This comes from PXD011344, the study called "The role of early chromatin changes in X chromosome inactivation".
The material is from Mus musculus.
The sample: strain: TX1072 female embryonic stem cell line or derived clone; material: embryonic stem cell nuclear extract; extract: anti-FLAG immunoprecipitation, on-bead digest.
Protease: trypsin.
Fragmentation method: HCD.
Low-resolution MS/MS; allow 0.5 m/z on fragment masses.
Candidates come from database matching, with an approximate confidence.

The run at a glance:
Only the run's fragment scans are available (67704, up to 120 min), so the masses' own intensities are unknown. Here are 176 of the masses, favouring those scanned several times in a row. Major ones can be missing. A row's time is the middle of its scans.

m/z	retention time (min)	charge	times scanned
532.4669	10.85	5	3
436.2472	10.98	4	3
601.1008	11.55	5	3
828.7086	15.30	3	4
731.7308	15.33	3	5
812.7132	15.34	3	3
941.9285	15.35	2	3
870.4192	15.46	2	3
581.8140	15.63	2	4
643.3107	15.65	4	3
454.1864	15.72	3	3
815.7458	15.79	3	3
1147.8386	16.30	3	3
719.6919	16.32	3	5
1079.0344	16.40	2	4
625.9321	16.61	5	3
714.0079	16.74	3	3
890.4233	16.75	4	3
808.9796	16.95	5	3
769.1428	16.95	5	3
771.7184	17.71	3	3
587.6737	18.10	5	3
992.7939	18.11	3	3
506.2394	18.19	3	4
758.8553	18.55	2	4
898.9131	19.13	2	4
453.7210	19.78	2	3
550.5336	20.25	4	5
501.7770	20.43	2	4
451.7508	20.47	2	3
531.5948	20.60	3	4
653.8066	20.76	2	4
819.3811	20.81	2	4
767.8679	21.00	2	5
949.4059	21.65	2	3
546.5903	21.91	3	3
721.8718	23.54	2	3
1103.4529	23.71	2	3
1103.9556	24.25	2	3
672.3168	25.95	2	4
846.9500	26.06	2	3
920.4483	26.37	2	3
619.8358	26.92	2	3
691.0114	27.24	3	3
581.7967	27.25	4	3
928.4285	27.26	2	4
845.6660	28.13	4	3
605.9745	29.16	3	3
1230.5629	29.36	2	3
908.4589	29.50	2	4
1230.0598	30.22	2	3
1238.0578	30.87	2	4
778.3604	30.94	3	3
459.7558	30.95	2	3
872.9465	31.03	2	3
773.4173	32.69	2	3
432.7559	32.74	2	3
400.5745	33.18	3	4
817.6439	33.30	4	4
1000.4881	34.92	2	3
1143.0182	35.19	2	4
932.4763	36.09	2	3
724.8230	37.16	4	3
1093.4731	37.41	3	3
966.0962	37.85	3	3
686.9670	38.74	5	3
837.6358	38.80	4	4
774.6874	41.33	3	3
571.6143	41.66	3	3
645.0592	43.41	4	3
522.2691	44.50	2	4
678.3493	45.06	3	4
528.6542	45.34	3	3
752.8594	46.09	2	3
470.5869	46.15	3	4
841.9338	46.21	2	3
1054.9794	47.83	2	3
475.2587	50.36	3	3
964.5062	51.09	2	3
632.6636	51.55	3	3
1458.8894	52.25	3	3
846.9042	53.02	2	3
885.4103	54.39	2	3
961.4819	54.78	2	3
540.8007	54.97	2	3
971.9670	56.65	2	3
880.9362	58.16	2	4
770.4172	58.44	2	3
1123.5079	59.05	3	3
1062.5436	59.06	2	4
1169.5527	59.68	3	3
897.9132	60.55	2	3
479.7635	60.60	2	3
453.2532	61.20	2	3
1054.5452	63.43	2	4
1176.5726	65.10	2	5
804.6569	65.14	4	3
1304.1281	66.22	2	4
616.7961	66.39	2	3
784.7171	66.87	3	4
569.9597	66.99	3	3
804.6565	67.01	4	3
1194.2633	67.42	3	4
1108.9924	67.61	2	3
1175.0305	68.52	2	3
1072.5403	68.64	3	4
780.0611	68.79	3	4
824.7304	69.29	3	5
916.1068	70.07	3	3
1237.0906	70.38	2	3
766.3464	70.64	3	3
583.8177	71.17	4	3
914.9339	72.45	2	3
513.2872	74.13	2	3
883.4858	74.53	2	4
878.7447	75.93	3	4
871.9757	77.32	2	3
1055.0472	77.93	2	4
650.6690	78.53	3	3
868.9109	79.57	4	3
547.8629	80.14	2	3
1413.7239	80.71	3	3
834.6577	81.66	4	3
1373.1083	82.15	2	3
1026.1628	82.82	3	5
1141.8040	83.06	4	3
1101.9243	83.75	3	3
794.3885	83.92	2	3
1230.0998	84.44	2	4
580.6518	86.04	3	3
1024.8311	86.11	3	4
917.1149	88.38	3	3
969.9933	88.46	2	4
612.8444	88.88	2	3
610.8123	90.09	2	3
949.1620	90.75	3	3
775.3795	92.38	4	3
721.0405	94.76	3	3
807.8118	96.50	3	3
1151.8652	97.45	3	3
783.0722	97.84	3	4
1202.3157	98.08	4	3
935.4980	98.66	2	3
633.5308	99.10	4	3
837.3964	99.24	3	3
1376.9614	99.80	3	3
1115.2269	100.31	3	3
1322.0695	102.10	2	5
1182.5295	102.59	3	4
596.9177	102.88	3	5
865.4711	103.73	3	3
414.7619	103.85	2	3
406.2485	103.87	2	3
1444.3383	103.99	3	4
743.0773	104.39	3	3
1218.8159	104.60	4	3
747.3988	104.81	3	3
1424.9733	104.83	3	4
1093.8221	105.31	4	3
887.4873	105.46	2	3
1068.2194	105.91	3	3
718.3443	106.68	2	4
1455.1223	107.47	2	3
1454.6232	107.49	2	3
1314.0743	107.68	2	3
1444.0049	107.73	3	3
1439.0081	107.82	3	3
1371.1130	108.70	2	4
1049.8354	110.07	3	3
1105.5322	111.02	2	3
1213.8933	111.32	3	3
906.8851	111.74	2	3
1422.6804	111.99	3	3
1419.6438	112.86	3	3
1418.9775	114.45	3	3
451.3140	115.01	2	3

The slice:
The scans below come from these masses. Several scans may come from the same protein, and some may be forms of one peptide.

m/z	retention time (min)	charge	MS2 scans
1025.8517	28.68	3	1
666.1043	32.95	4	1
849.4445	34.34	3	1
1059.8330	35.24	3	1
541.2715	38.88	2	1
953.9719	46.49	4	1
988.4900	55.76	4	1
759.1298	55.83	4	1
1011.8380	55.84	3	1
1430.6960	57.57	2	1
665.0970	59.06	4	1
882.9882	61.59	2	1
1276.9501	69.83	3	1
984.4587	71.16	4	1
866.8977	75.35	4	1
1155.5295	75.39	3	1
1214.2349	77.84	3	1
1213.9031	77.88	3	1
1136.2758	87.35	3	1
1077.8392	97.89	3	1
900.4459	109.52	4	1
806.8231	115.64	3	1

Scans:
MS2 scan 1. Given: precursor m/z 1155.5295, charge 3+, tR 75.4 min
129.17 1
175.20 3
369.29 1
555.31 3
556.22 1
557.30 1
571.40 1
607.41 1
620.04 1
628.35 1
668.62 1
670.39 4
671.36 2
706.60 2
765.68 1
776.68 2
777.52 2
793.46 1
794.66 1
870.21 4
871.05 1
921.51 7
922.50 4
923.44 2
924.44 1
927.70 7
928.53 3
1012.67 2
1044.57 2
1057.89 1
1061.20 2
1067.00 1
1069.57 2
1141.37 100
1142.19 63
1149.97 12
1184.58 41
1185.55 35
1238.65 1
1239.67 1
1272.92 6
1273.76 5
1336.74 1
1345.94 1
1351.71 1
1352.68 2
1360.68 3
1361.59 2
Fragment matches: 175.20 y1, 870.21 b15^2, 927.70 b16^2, 1141.37 y20^2, 1184.58 b10, 1185.55 b10 iso1, 1272.92 b22^2
Peptide: RGFGFVEFEDPRDADDAVYELDGKELCSER
Reliability: 90%
Lower-ranked matches: none in contention
From: Serine/arginine-rich splicing factor 5 (Srsf5, O35326)

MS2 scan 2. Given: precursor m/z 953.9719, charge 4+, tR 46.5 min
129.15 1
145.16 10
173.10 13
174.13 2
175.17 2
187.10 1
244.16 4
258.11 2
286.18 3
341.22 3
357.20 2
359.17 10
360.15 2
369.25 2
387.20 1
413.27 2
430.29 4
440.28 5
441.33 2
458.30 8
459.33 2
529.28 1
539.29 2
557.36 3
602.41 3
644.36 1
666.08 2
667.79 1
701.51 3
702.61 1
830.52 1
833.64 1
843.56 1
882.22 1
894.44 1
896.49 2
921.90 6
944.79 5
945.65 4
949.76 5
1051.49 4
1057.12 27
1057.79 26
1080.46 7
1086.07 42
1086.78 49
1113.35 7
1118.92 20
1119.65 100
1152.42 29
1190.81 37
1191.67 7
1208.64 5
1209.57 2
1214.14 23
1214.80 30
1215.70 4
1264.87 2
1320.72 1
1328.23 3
Fragment matches: 145.16 a2, 173.10 b2, 175.17 y1, 244.16 b3, 341.22 b4-H2O, 359.17 b4, 360.15 b4 iso1, 430.29 a5, 440.28 b5-H2O, 441.33 b5-H2O iso1, 458.30 b5, 459.33 b5 iso1, 557.36 b6, 602.41 y5, 644.36 b7, 701.51 y6, 702.61 y6 iso1, 830.52 y7, 1057.12 y28^3 or y18-H2O^2, 1057.79 y18-NH3^2, 1086.07 y29^3, 1118.92 y30^3, 1214.14 y33^3, 1264.87 y21^2
Peptide: TAADVVSPGANSVDRLQRPKEESSEDENEVSNILR via the M+1 peak
Reliability: 45%
Lower-ranked matches: TAADVVSPGANSVDRLQRPKEESSEDEN(+0.98)EVSNILR (prob. 10%); TAADVVSPGAN(+0.98)SVDRLQRPKEESSEDENEVSNILR (prob. 10%); TAADVVSPGANSVDRLQ(+0.98)RPKEESSEDENEVSNILR (prob. 10%)
From: OTU domain-containing protein 4 (Otud4, B2RRE7), if the peptide is right

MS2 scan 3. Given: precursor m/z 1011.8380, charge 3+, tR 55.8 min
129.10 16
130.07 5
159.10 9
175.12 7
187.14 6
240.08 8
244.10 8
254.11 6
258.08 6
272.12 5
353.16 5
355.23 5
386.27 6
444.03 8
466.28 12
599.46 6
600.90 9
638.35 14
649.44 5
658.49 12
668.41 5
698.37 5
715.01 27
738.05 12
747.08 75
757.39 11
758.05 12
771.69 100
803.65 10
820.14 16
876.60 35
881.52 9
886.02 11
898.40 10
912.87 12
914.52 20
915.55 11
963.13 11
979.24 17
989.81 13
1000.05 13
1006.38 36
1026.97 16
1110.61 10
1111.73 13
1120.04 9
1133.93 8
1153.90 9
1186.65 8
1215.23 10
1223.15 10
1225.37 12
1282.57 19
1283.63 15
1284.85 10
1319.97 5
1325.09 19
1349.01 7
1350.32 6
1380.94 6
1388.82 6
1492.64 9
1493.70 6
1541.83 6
Fragment matches: 175.12 y1, 240.08 b2-H2O, 244.10 y2-H2O, 386.27 b3, 466.28 y4, 600.90 b10^2, 638.35 y6, 658.49 b11^2, 698.37 y13^2, 715.01 b12^2, 738.05 y14-H2O^2, 747.08 y14^2, 771.69 b13^2, 803.65 y15^2, 820.14 b14^2, 876.60 b15^2, 881.52 y8, 1026.97 b18^2, 1110.61 y10, 1153.90 y21^2, 1225.37 y11, 1282.57 y12, 1283.63 y12 iso1, 1325.09 y24^2, 1388.82 y25^2, 1492.64 y14, 1493.70 y14 iso1, 1541.83 b13
Peptide: KEKEVIMRADDLLPLGDQTQDGDFGSR
Reliability: 99%
Lower-ranked matches: none in contention
From: U4/U6.U5 tri-snRNP-associated protein 1 (Sart1, Q9Z315)

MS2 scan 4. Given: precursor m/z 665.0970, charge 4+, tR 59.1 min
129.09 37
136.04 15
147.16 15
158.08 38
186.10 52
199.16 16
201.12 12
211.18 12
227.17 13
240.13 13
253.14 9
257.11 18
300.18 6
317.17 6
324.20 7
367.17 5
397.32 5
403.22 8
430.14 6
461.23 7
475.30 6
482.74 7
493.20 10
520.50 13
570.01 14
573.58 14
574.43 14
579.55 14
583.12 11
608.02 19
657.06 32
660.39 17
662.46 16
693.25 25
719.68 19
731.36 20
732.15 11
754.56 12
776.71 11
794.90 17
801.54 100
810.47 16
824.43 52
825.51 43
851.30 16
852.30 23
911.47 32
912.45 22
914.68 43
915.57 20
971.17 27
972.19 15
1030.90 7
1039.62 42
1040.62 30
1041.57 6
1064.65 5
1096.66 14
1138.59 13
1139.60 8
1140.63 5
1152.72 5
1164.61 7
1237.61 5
Fragment matches: 129.09 y1-H2O or b3^2, 136.04 Y immonium, 147.16 y1, 158.08 a2, 186.10 b2, 201.12 y2-NH3, 240.13 b3-NH3, 257.11 b3, 403.22 y4, 520.50 y9^2, 570.01 y10^2, 583.12 b17^3, 660.39 b13^2, 719.68 y13^2, 731.36 y20^3, 810.47 y7, 911.47 y8, 912.45 y8 iso1, 914.68 y17^2, 971.17 y18^2, 1039.62 y9 or y19^2, 1138.59 y10, 1139.60 y10 iso1, 1152.72 y21^2, 1237.61 y11
Peptide: NAAPILHLSGMDVTVVKTDYEGQAK
Reliability: 99%
Lower-ranked matches: none in contention
From: Acylglycerol kinase, mitochondrial (Agk, Q9ESW4)

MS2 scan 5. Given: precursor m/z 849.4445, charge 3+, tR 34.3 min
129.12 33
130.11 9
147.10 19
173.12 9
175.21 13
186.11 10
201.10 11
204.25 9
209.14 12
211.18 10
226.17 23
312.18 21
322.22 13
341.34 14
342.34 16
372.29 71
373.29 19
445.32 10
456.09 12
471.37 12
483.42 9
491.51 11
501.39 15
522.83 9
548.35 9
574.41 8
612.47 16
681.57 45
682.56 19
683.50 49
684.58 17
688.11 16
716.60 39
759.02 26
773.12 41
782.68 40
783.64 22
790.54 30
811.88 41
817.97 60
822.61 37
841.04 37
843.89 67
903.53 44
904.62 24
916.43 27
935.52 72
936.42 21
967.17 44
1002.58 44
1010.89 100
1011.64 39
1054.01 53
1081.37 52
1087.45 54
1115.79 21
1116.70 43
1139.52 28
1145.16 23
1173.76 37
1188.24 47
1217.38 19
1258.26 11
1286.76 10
Fragment matches: 129.12 y1-H2O, 147.10 y1, 173.12 a2, 201.10 b2, 445.32 y4, 501.39 b5, 522.83 b10^2, 574.41 y5, 688.11 b13^2, 716.60 b14^2, 773.12 b15^2, 790.54 y7, 811.88 y23^3, 822.61 b16^2, 903.53 y8, 904.62 y8 iso1, 967.17 y18^2, 1002.58 y9, 1081.37 y20^2, 1115.79 y10, 1116.70 y21^2, 1173.76 y22^2, 1217.38 y23^2, 1286.76 y12
Peptide: LSNADIHGVHSENGLVLSEELGKK
Reliability: 99%
Lower-ranked matches: none in contention
From: OTU domain-containing protein 4 (Otud4, B2RRE7)

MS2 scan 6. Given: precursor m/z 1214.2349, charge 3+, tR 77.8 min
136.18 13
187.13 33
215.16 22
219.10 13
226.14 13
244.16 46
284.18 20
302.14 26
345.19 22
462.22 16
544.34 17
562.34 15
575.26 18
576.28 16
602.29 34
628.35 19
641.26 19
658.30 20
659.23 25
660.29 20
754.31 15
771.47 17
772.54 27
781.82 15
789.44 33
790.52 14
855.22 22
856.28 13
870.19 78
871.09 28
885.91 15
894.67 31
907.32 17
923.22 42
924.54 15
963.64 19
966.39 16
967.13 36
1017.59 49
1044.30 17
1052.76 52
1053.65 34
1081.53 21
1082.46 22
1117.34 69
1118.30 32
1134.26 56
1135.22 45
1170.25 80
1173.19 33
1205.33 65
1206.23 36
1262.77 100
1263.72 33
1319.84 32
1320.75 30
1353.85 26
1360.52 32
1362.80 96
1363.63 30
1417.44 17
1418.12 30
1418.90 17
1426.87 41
Fragment matches: 136.18 Y immonium, 187.13 a2, 215.16 b2, 226.14 y2-H2O, 244.16 y2, 284.18 b3-H2O, 302.14 b3, 345.19 y3, 544.34 b5-H2O, 562.34 b5, 602.29 y6, 658.30 b6-H2O, 659.23 b6-NH3, 771.47 b7-H2O, 789.44 b7, 790.52 b7 iso1, 923.22 y17^2, 967.13 y18^2, 1017.59 y19^2, 1052.76 y20^2, 1082.46 y10, 1117.34 b10, 1118.30 b10 iso1, 1134.26 y21^2, 1170.25 y22^2, 1205.33 y23^2, 1262.77 y24^2, 1353.85 y26-H2O^2, 1362.80 y26^2, 1426.87 y27^2
Peptide: TLSMENIQSLNAAYATSGPMYLSDHEN(+0.98)VGAETPK
Reliability: 70%
Lower-ranked matches: none in contention
From: ELKS/Rab6-interacting/CAST family member 1 (Erc1, Q99MI1), if the peptide is right

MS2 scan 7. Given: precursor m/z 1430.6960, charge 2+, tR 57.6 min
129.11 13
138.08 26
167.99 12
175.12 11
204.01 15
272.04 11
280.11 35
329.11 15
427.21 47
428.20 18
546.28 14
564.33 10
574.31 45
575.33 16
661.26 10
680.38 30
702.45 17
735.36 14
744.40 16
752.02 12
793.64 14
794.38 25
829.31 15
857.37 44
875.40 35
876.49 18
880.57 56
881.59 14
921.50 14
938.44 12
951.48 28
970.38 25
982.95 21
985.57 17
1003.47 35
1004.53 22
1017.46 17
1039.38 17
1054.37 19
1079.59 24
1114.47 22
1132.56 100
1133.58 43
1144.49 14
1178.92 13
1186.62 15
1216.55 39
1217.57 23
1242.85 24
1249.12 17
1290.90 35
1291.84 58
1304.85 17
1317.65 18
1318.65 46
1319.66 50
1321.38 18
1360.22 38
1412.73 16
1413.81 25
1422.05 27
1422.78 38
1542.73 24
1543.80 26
Fragment matches: 175.12 y1, 272.04 y2, 280.11 b3, 329.11 y3, 427.21 b4, 428.20 b4 iso1, 546.28 a5, 574.31 b5, 661.26 b6, 680.38 y6, 744.40 b7-H2O, 857.37 b8-H2O, 875.40 b8, 876.49 b8 iso1, 880.57 y8, 881.59 y8 iso1, 951.48 y9, 985.57 b9-H2O, 1003.47 b9, 1004.53 b9 iso1, 1079.59 y10, 1114.47 b10-H2O, 1132.56 b10, 1133.58 b10 iso1, 1216.55 y11, 1217.57 y11 iso1, 1317.65 y12, 1318.65 b11, 1542.73 y14, 1543.80 b13
Peptide: AAHFFSTLQEWPQTHQASISYTGPR
Reliability: 99%
Lower-ranked matches: none in contention
From: Acylglycerol kinase, mitochondrial (Agk, Q9ESW4)

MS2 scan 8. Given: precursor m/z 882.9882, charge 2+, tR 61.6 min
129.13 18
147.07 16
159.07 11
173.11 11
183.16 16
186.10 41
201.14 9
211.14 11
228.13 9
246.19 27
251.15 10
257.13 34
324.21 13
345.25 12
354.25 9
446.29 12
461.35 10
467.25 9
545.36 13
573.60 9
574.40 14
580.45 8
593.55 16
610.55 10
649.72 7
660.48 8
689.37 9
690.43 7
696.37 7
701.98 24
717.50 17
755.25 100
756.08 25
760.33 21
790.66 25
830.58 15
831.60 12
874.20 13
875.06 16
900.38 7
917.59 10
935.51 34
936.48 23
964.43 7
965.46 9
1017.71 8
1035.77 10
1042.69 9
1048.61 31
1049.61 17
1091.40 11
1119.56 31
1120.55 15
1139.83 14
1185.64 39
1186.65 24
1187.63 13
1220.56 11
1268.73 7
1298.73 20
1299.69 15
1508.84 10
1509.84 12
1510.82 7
Relative to scan 4, this peptide measures about 892.40 Da lighter. Shared peaks include scan 4's b2, b3 and y1. Shifted by that mass: scan 4's y10 to 246.19 (y2 here), y11 to 345.25 (y3 here).
Fragment matches: 129.13 y1-H2O, 147.07 y1, 186.10 b2, 228.13 y2-H2O, 246.19 y2, 257.13 b3, 345.25 y3, 354.25 b4, 446.29 y4, 467.25 b5, 545.36 y5, 580.45 b6, 593.55 y11^2, 649.72 y12^2, 660.48 y6, 689.37 a7, 717.50 b7, 755.25 y14^2, 790.66 y15^2, 830.58 b8, 874.20 parent-H2O^2, 900.38 b9-NH3, 917.59 b9, 935.51 y9, 936.48 y9 iso1, 1048.61 y10, 1049.61 y10 iso1, 1185.64 y11, 1186.65 y11 iso1, 1220.56 b12, 1298.73 y12, 1299.69 y12 iso1, 1508.84 y14, 1509.84 y14 iso1
Peptide: NAAPILHLSGMDVTVVK
Reliability: 99%
Lower-ranked matches: none in contention
From: Acylglycerol kinase, mitochondrial (Agk, Q9ESW4)

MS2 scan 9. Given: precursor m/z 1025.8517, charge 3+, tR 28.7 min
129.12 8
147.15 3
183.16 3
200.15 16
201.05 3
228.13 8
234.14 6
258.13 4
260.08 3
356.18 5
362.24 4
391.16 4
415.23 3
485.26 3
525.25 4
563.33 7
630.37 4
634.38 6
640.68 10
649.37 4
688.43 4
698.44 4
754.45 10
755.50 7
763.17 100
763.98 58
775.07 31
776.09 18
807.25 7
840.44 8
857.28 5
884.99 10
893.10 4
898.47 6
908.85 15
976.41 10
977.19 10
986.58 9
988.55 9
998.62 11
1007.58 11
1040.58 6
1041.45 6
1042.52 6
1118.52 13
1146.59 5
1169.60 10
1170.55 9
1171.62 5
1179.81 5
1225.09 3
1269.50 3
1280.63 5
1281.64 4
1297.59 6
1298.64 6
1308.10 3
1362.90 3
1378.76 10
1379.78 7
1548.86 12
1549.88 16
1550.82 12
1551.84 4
Fragment matches: 129.12 y1-H2O, 147.15 y1, 183.16 b2-H2O, 258.13 y2-NH3, 485.26 y4-NH3, 563.33 y9-H3PO4^2, 640.68 y10^2, 649.37 y11-H3PO4^2, 698.44 y11^2, 763.17 y12^2, 898.47 b17^2, 977.19 b26^3, 1280.63 y10, 1281.64 y10 iso1, 1297.59 y11-H3PO4, 1378.76 y11-NH3, 1379.78 y11-NH3 iso1
Peptide: SLAFHHSQSALLTASEDGT(+79.97)LKLWNLQK
Reliability: 85%
Lower-ranked matches: none in contention
From: Striatin-4 (Strn4, P58404)

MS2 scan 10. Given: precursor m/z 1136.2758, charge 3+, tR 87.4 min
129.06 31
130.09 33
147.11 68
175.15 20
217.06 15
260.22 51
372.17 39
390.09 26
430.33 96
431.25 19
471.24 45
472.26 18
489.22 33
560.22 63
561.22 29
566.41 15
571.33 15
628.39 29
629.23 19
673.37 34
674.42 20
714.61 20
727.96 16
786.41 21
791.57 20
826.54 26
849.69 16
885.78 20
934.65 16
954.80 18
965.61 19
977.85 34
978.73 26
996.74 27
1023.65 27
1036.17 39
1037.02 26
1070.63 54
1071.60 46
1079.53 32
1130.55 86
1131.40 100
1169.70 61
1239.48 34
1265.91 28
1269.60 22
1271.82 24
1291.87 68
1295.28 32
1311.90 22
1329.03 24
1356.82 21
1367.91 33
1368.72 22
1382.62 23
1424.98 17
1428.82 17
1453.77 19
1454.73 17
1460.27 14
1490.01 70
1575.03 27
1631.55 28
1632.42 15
Fragment matches: 129.06 y1-H2O, 147.11 y1, 260.22 y2, 372.17 b3-H2O, 390.09 b3, 430.33 y4, 431.25 y4 iso1, 471.24 b4-H2O, 472.26 b4-H2O iso1, 489.22 b4, 560.22 b5, 561.22 b5 iso1, 571.33 y11^2, 673.37 b6, 674.42 b6 iso1, 714.61 y14^2, 786.41 b7, 826.54 y8, 885.78 y18^2, 954.80 b28^3, 965.61 y9-NH3, 977.85 y20^2, 1070.63 b9, 1071.60 b9 iso1, 1130.55 parent-H2O^3, 1269.60 y12, 1356.82 y13, 1367.91 y27^2, 1382.62 b12, 1453.77 b13, 1454.73 b13 iso1, 1460.27 y29^2
Peptide: (+42.01)-MESVALLQRPSQAPSASALASESARPLADGLIK
Reliability: 99%
Lower-ranked matches: none in contention
From: NUAK family SNF1-like kinase 2 (Nuak2, Q8BZN4)

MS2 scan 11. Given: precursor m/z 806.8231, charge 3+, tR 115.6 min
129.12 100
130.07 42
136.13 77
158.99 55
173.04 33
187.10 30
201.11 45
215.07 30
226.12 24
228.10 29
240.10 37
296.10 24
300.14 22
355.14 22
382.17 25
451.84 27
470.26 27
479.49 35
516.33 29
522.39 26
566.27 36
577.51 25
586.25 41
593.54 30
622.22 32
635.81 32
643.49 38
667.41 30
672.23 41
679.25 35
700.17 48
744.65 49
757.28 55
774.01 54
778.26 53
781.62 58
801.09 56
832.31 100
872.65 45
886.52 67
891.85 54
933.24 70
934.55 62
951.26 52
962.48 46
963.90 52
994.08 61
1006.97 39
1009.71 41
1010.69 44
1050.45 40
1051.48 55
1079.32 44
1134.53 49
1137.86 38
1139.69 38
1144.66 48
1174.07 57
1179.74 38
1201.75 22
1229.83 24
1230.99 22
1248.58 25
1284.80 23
Fragment matches: none
Peptide: no reliable match

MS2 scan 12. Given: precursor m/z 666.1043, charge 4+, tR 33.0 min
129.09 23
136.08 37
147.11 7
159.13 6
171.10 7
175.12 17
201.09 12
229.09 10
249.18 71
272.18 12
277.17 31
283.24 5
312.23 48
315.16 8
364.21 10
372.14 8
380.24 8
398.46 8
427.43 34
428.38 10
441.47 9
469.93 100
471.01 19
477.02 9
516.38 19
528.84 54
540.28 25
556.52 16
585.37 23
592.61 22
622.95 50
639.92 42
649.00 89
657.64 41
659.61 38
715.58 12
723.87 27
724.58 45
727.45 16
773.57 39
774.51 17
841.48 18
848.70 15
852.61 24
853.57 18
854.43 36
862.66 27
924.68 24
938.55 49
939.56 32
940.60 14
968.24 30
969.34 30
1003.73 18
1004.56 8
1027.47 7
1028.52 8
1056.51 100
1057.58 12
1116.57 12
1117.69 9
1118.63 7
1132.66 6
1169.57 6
Fragment matches: 175.12 y1, 272.18 b5^2 or y2-NH3, 315.16 b3, 364.21 b7^2, 469.93 y8^2, 659.61 y12^2, 723.87 y13^2, 727.45 b7, 773.57 y14^2, 841.48 y7, 852.61 y16^2, 862.66 b18^2, 924.68 y18^2, 938.55 y8, 939.56 y8 iso1, 968.24 y19^2, 1003.73 y20^2, 1027.47 b11-H2O, 1028.52 b11-NH3, 1116.57 b12, 1132.66 y10
Peptide: KADIDLASGSSAVEGKGHPPTQILNR
Reliability: 99%
Lower-ranked matches: none in contention
From: OTU domain-containing protein 4 (Otud4, B2RRE7)

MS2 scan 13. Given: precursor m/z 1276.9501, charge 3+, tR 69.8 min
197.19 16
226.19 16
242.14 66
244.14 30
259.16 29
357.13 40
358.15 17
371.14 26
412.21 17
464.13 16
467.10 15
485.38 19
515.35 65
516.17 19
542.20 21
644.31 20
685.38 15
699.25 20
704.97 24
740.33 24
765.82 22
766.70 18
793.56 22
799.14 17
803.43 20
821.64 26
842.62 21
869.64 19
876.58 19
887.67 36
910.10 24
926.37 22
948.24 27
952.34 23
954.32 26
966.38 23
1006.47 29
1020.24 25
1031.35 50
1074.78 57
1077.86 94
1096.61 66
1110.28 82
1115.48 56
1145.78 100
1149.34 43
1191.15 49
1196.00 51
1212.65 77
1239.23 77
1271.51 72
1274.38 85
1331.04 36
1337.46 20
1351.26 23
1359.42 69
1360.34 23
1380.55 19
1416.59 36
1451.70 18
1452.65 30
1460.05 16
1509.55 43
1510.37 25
Fragment matches: 242.14 b3, 467.10 b5-H2O, 485.38 b5, 515.35 y5, 516.17 y5 iso1, 542.20 b6, 644.31 y6, 740.33 b8, 926.37 b10, 1031.35 y20^2, 1074.78 y21^2, 1096.61 y34^3, 1110.28 y22^2, 1145.78 y23^2, 1149.34 b25^2, 1196.00 y24^2, 1239.23 y25^2, 1274.38 y26^2, 1331.04 y27^2, 1359.42 y28^2, 1416.59 y29^2, 1452.65 y30^2, 1509.55 y31^2
Peptide: GALQDGPTADANGLASVAASSAERSPGTSMN(+0.98)GLEEPSIAK
Reliability: 70%
Lower-ranked matches: GALQDGPTADANGLASVAASSAERSPGTSMNGLEEPSIAK via the M+1 peak (prob. 15%)
From: [F-actin]-monooxygenase MICAL3 (Mical3, Q8CJ19)

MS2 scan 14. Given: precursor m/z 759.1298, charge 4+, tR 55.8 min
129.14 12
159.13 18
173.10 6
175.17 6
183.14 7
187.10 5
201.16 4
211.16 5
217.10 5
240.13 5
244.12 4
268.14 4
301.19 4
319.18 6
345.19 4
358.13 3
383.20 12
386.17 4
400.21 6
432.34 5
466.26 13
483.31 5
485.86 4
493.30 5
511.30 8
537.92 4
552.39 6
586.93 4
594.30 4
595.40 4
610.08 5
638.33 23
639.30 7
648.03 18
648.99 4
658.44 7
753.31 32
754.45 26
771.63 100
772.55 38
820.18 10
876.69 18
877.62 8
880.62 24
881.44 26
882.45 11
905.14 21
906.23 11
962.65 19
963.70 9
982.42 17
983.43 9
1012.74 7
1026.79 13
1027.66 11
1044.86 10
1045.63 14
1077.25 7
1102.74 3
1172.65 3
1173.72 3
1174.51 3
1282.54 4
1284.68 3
The same neutral mass as scan 3, in a different charge state and at about the same time. The peaks in common include scan 3's b14^2, b15^2, b18^2, y1, y4, y6, y8 and y12.
Fragment matches: 175.17 y1, 240.13 b2-H2O, 244.12 y2-H2O, 301.19 y3-H2O, 319.18 y3, 386.17 b3, 466.26 y4, 638.33 y6, 639.30 y6 iso1, 658.44 b11^2, 753.31 y7, 771.63 b13^2, 820.18 b14^2, 876.69 b15^2, 881.44 y8, 882.45 y8 iso1, 905.14 b16^2, 962.65 b17^2, 982.42 y9, 983.43 y9 iso1, 1026.79 b18^2, 1077.25 b19^2, 1172.65 a10, 1282.54 y12, 1284.68 b23^2
Peptide: KEKEVIMRADDLLPLGDQTQDGDFGSR
Reliability: 99%
Lower-ranked matches: none in contention
From: U4/U6.U5 tri-snRNP-associated protein 1 (Sart1, Q9Z315)

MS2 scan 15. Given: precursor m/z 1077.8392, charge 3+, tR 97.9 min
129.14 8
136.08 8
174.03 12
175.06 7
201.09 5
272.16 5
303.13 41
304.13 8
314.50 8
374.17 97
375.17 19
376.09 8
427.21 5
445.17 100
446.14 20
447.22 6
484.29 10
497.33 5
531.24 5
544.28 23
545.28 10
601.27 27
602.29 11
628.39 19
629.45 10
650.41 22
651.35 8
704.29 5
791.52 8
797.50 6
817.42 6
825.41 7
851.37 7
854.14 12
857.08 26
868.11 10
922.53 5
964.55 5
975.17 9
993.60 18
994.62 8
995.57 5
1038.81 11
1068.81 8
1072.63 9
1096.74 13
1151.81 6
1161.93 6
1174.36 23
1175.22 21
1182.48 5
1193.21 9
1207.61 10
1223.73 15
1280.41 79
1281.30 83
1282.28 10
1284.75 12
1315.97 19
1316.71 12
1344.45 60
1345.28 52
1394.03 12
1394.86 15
Fragment matches: 129.14 y1-H2O, 136.08 Y immonium, 303.13 y2, 497.33 y8^2, 650.41 y5, 651.35 y5 iso1, 817.42 b18-H2O^2, 854.14 y24^3, 868.11 y15^2, 993.60 y8, 994.62 y8 iso1, 1038.81 y19^2, 1174.36 y22^2, 1223.73 y10, 1280.41 y24^2, 1284.75 b13, 1315.97 y25^2, 1344.45 y26^2, 1394.03 y27^2
Peptide: (+43.01)-MEAAVGAPDGVDQGGVGPLEDETPMDAYLRK
Reliability: 75%
Lower-ranked matches: none in contention
From: OTU domain-containing protein 4 (Otud4, B2RRE7), if the peptide is right

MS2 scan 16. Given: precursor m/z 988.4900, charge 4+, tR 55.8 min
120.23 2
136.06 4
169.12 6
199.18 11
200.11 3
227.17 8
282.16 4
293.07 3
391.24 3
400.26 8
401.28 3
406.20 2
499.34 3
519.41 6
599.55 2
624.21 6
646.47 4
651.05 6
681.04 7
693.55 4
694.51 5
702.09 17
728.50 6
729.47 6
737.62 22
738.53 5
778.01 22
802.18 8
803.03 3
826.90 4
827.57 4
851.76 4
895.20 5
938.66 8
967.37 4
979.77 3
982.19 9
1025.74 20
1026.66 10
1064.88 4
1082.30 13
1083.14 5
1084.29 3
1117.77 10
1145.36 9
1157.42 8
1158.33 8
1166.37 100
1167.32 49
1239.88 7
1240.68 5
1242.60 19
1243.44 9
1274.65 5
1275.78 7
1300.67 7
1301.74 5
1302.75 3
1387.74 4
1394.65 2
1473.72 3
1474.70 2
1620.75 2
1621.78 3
Fragment matches: 136.06 Y immonium, 199.18 a2, 227.17 b2, 400.26 y3, 499.34 y4, 519.41 b4, 694.51 y13^2, 702.09 b11^2, 737.62 b12^2, 778.01 y23^3, 938.66 y18^2, 982.19 y19^2, 1025.74 y20^2, 1082.30 y21^2 or b19^2, 1117.77 y22^2, 1166.37 y23^2, 1239.88 y24^2, 1242.60 y34^3, 1274.65 b10, 1300.67 y12, 1301.74 y12 iso1, 1387.74 y13, 1394.65 y27-H2O^2, 1473.72 b12, 1474.70 b12 iso1, 1620.75 b13, 1621.78 b13 iso1
Peptide: LLYEIQNRDEQAFPALSSSSVSQSPSQNSNACVPRK
Reliability: 99%
Lower-ranked matches: none in contention
From: OTU domain-containing protein 4 (Otud4, B2RRE7)

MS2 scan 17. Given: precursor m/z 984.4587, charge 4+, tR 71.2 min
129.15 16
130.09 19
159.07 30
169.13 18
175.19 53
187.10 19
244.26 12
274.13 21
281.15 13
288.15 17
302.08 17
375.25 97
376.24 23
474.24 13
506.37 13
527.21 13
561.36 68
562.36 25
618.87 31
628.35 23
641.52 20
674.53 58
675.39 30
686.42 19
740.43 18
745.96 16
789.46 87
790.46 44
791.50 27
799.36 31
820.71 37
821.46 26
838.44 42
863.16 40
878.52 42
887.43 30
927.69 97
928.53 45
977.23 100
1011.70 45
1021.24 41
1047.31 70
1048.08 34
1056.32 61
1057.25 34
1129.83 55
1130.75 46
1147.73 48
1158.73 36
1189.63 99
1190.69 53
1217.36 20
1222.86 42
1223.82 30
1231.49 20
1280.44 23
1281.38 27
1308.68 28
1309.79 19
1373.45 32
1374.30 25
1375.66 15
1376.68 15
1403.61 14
Fragment matches: 159.07 W immonium, 175.19 y1, 274.13 y2, 281.15 y4^2, 302.08 b5^2, 375.25 y3, 376.24 y3 iso1, 561.36 y4, 562.36 y4 iso1, 641.52 b11^2, 674.53 y5, 675.39 y5 iso1, 740.43 b6, 745.96 y13^2, 789.46 y6, 790.46 y6 iso1, 863.16 b15^2, 887.43 b7, 927.69 b16^2, 977.23 b17^2, 1011.70 b28^3 or b18-H2O^2, 1056.32 b19^2, 1129.83 b20^2, 1189.63 y10, 1190.69 y10 iso1, 1222.86 b22^2, 1280.44 b23^2, 1308.68 b24^2, 1373.45 b25^2, 1375.66 y12, 1376.68 y12 iso1
Peptide: NLHTHHFPSPLSNNQEVSAFGEDGEGDDLDLWTVR via the M+1 peak
Reliability: 70%
Lower-ranked matches: NLHTHHFPSPLSNN(+0.98)QEVSAFGEDGEGDDLDLWTVR (prob. 10%); NLHTHHFPSPLSN(+0.98)NQEVSAFGEDGEGDDLDLWTVR (prob. 10%)
From: Stromal cell-derived factor 2-like protein 1 (Sdf2l1, Q9ESP1)

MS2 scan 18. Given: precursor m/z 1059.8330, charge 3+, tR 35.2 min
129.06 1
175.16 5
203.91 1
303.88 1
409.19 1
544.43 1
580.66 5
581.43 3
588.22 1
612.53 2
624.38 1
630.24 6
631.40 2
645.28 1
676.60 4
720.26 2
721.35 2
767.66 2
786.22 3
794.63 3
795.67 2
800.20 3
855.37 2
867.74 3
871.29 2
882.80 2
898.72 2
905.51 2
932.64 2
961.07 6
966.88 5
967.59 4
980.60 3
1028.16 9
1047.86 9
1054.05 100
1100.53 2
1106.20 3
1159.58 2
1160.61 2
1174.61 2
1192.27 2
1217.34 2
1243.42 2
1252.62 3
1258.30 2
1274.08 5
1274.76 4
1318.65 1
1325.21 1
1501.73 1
Fragment matches: 175.16 y1, 612.53 y5-H2O, 630.24 y5, 631.40 y5 iso1, 794.63 y14^2, 800.20 y21^3, 867.74 y15^2, 966.88 y25^3, 1028.16 y18^2, 1274.08 b22^2
Peptide: YDEELEGERPHSFRLEQGGMADGLRER via the M+1 peak
Reliability: 85%
Lower-ranked matches: none in contention
From: U4/U6.U5 tri-snRNP-associated protein 1 (Sart1, Q9Z315)

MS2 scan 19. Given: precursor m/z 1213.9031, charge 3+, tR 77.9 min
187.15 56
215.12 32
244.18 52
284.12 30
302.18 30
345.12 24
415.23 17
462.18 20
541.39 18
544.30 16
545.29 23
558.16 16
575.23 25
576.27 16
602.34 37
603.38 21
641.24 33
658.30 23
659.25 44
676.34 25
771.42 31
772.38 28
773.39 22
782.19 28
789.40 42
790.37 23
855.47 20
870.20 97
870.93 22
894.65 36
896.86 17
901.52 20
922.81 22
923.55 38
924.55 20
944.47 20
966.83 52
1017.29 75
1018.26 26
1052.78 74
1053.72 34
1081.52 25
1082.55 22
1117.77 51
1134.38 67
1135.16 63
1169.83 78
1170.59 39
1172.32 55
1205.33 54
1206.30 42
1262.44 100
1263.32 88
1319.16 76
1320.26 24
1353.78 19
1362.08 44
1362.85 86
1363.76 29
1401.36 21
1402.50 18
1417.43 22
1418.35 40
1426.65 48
Fragment matches: 187.15 a2, 215.12 b2, 244.18 y2, 284.12 b3-H2O, 302.18 b3, 345.12 y3, 415.23 b4-H2O, 541.39 y10^2, 544.30 b5-H2O, 545.29 y5, 602.34 y6, 658.30 b6-H2O, 676.34 b6, 771.42 b7-H2O, 789.40 b7, 790.37 b7 iso1, 894.65 y16^2, 922.81 y17^2, 944.47 y9, 1017.29 y19^2, 1052.78 y20^2, 1081.52 y10, 1134.38 y21^2, 1169.83 y22^2, 1205.33 y23^2, 1262.44 y24^2, 1362.08 y26^2, 1426.65 y27^2
Peptide: TLSMENIQSLNAAYATSGPMYLSDHENVGAETPK
Reliability: 99%
Lower-ranked matches: none in contention
From: ELKS/Rab6-interacting/CAST family member 1 (Erc1, Q99MI1)

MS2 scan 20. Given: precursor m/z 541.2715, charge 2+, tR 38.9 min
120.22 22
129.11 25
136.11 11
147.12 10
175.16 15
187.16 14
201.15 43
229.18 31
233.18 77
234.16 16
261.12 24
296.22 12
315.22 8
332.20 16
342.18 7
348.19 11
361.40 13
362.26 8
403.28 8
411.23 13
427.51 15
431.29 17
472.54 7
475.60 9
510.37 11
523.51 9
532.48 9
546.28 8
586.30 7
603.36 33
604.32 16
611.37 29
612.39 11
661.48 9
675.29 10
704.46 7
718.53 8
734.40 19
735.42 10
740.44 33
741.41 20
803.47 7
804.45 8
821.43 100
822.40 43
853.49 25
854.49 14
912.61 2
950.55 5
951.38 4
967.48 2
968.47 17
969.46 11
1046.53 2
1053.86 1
Fragment matches: 120.22 F immonium, 129.11 y1-H2O, 147.12 y1, 201.15 y2-NH3, 233.18 a2, 261.12 b2, 315.22 y3-NH3, 332.20 y3, 348.19 b3, 411.23 y8^2, 431.29 y4, 532.48 parent-H2O^2, 546.28 y5, 586.30 y6-NH3, 603.36 y6, 604.32 y6 iso1, 734.40 y7, 735.42 y7 iso1, 803.47 y8-H2O, 821.43 y8, 822.40 y8 iso1, 950.55 y9-H2O, 968.47 y9, 969.46 y9 iso1
Peptide: LFSMGDVNAK
Reliability: 99%
Lower-ranked matches: none in contention
From: KN motif and ankyrin repeat domain-containing protein 3 (Kank3, Q9Z1P7)

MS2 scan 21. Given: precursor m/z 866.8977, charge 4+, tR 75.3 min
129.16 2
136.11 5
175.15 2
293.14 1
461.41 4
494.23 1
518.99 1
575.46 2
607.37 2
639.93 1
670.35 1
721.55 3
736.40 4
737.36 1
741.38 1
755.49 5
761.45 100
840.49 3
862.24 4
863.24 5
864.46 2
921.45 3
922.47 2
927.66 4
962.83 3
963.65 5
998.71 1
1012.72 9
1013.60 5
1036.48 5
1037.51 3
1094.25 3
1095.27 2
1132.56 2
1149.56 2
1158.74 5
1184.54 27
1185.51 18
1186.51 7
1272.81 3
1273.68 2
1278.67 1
Same neutral mass as scan 1, in a different charge state and at about the same time. The peaks in common include that scan's b10, b16^2, b22^2 and y1.
Fragment matches: 136.11 Y immonium, 175.15 y1, 461.41 y8^2, 494.23 y4, 575.46 y10^2, 607.37 y5, 721.55 y12^2, 736.40 y6, 737.36 y6 iso1, 761.45 y20^3, 927.66 b16^2, 962.83 b17^2, 1012.72 b18^2, 1036.48 y9, 1037.51 y9 iso1, 1094.25 b19^2, 1149.56 y10, 1158.74 b20^2, 1184.54 b10, 1185.51 b10 iso1, 1272.81 b22^2
Peptide: RGFGFVEFEDPRDADDAVYELDGKELCSER
Reliability: 90%
Lower-ranked matches: none in contention
From: Serine/arginine-rich splicing factor 5 (Srsf5, O35326)

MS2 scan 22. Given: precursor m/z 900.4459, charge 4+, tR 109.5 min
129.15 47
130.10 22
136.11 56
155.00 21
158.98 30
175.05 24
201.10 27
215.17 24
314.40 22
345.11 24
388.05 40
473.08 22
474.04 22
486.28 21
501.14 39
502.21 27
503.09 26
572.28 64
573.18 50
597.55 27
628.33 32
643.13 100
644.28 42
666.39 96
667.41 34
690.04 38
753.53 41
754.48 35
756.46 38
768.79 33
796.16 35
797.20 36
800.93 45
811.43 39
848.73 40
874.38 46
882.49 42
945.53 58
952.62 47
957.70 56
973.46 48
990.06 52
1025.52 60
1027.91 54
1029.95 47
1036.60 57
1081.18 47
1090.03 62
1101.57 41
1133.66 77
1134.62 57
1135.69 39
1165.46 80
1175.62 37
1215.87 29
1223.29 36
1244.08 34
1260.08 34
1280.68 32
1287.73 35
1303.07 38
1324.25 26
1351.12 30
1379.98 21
Fragment matches: 158.98 W immonium, 175.05 y1, 666.39 y6, 667.41 y6 iso1, 753.53 y15^2, 882.49 b19^2, 1025.52 y22^2, 1036.60 y10, 1133.66 y11, 1134.62 y11 iso1, 1280.68 y12
Peptide: SPGAWTSSESLASDDGGASGALSPGAFPGLSLPPLSPR via the M+2 peak
Reliability: 90%
Lower-ranked matches: none in contention
From: KN motif and ankyrin repeat domain-containing protein 3 (Kank3, Q9Z1P7)

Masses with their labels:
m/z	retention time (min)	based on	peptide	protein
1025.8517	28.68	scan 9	SLAFHHSQSALLTASEDGT(+79.97)LKLWNLQK	Strn4
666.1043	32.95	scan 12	KADIDLASGSSAVEGKGHPPTQILNR	Otud4
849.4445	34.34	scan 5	LSNADIHGVHSENGLVLSEELGKK	Otud4
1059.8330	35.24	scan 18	YDEELEGERPHSFRLEQGGMADGLRER via the M+1 peak	Sart1
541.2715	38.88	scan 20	LFSMGDVNAK	Kank3
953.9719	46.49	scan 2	TAADVVSPGANSVDRLQRPKEESSEDENEVSNILR via the M+1 peak (only a guess)	Otud4, if the peptide is right
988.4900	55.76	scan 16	LLYEIQNRDEQAFPALSSSSVSQSPSQNSNACVPRK	Otud4
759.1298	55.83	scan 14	KEKEVIMRADDLLPLGDQTQDGDFGSR	Sart1
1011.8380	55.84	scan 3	KEKEVIMRADDLLPLGDQTQDGDFGSR	Sart1
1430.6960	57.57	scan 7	AAHFFSTLQEWPQTHQASISYTGPR	Agk
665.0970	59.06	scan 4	NAAPILHLSGMDVTVVKTDYEGQAK	Agk
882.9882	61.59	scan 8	NAAPILHLSGMDVTVVK	Agk
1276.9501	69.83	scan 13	GALQDGPTADANGLASVAASSAERSPGTSMN(+0.98)GLEEPSIAK (modification uncertain)	Mical3
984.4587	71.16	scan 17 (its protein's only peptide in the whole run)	NLHTHHFPSPLSNNQEVSAFGEDGEGDDLDLWTVR via the M+1 peak (modification uncertain)	Sdf2l1 (rests on one peptide)
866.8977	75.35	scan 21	RGFGFVEFEDPRDADDAVYELDGKELCSER	Srsf5
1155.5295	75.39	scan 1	RGFGFVEFEDPRDADDAVYELDGKELCSER	Srsf5
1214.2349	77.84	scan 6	TLSMENIQSLNAAYATSGPMYLSDHEN(+0.98)VGAETPK (uncertain)	Erc1, if the peptide is right
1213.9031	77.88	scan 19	TLSMENIQSLNAAYATSGPMYLSDHENVGAETPK	Erc1
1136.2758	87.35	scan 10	(+42.01)-MESVALLQRPSQAPSASALASESARPLADGLIK	Nuak2
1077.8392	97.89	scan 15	(+43.01)-MEAAVGAPDGVDQGGVGPLEDETPMDAYLRK (uncertain)	Otud4, if the peptide is right
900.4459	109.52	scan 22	SPGAWTSSESLASDDGGASGALSPGAFPGLSLPPLSPR via the M+2 peak	Kank3
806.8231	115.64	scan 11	not assigned	-

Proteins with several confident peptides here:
- Scans 3, 14 and 18: 2 peptides of U4/U6.U5 tri-snRNP-associated protein 1 (Sart1, Q9Z315). These scans cover residues 337-363 and 412-438 of its 806 residues.
- Scans 4, 7 and 8: 3 peptides of Acylglycerol kinase, mitochondrial (Agk, Q9ESW4). These scans cover residues 83-107 and 234-258 of its 421 residues.
- Scans 5, 12 and 16: 3 peptides of OTU domain-containing protein 4 (Otud4, B2RRE7). These scans cover residues 299-322, 457-492 and 939-964 of its 1107 residues. Scans 2 and 15 may belong here too.
- Scans 20 and 22: 2 peptides of KN motif and ankyrin repeat domain-containing protein 3 (Kank3, Q9Z1P7). These scans cover residues 84-121 and 666-675 of its 791 residues.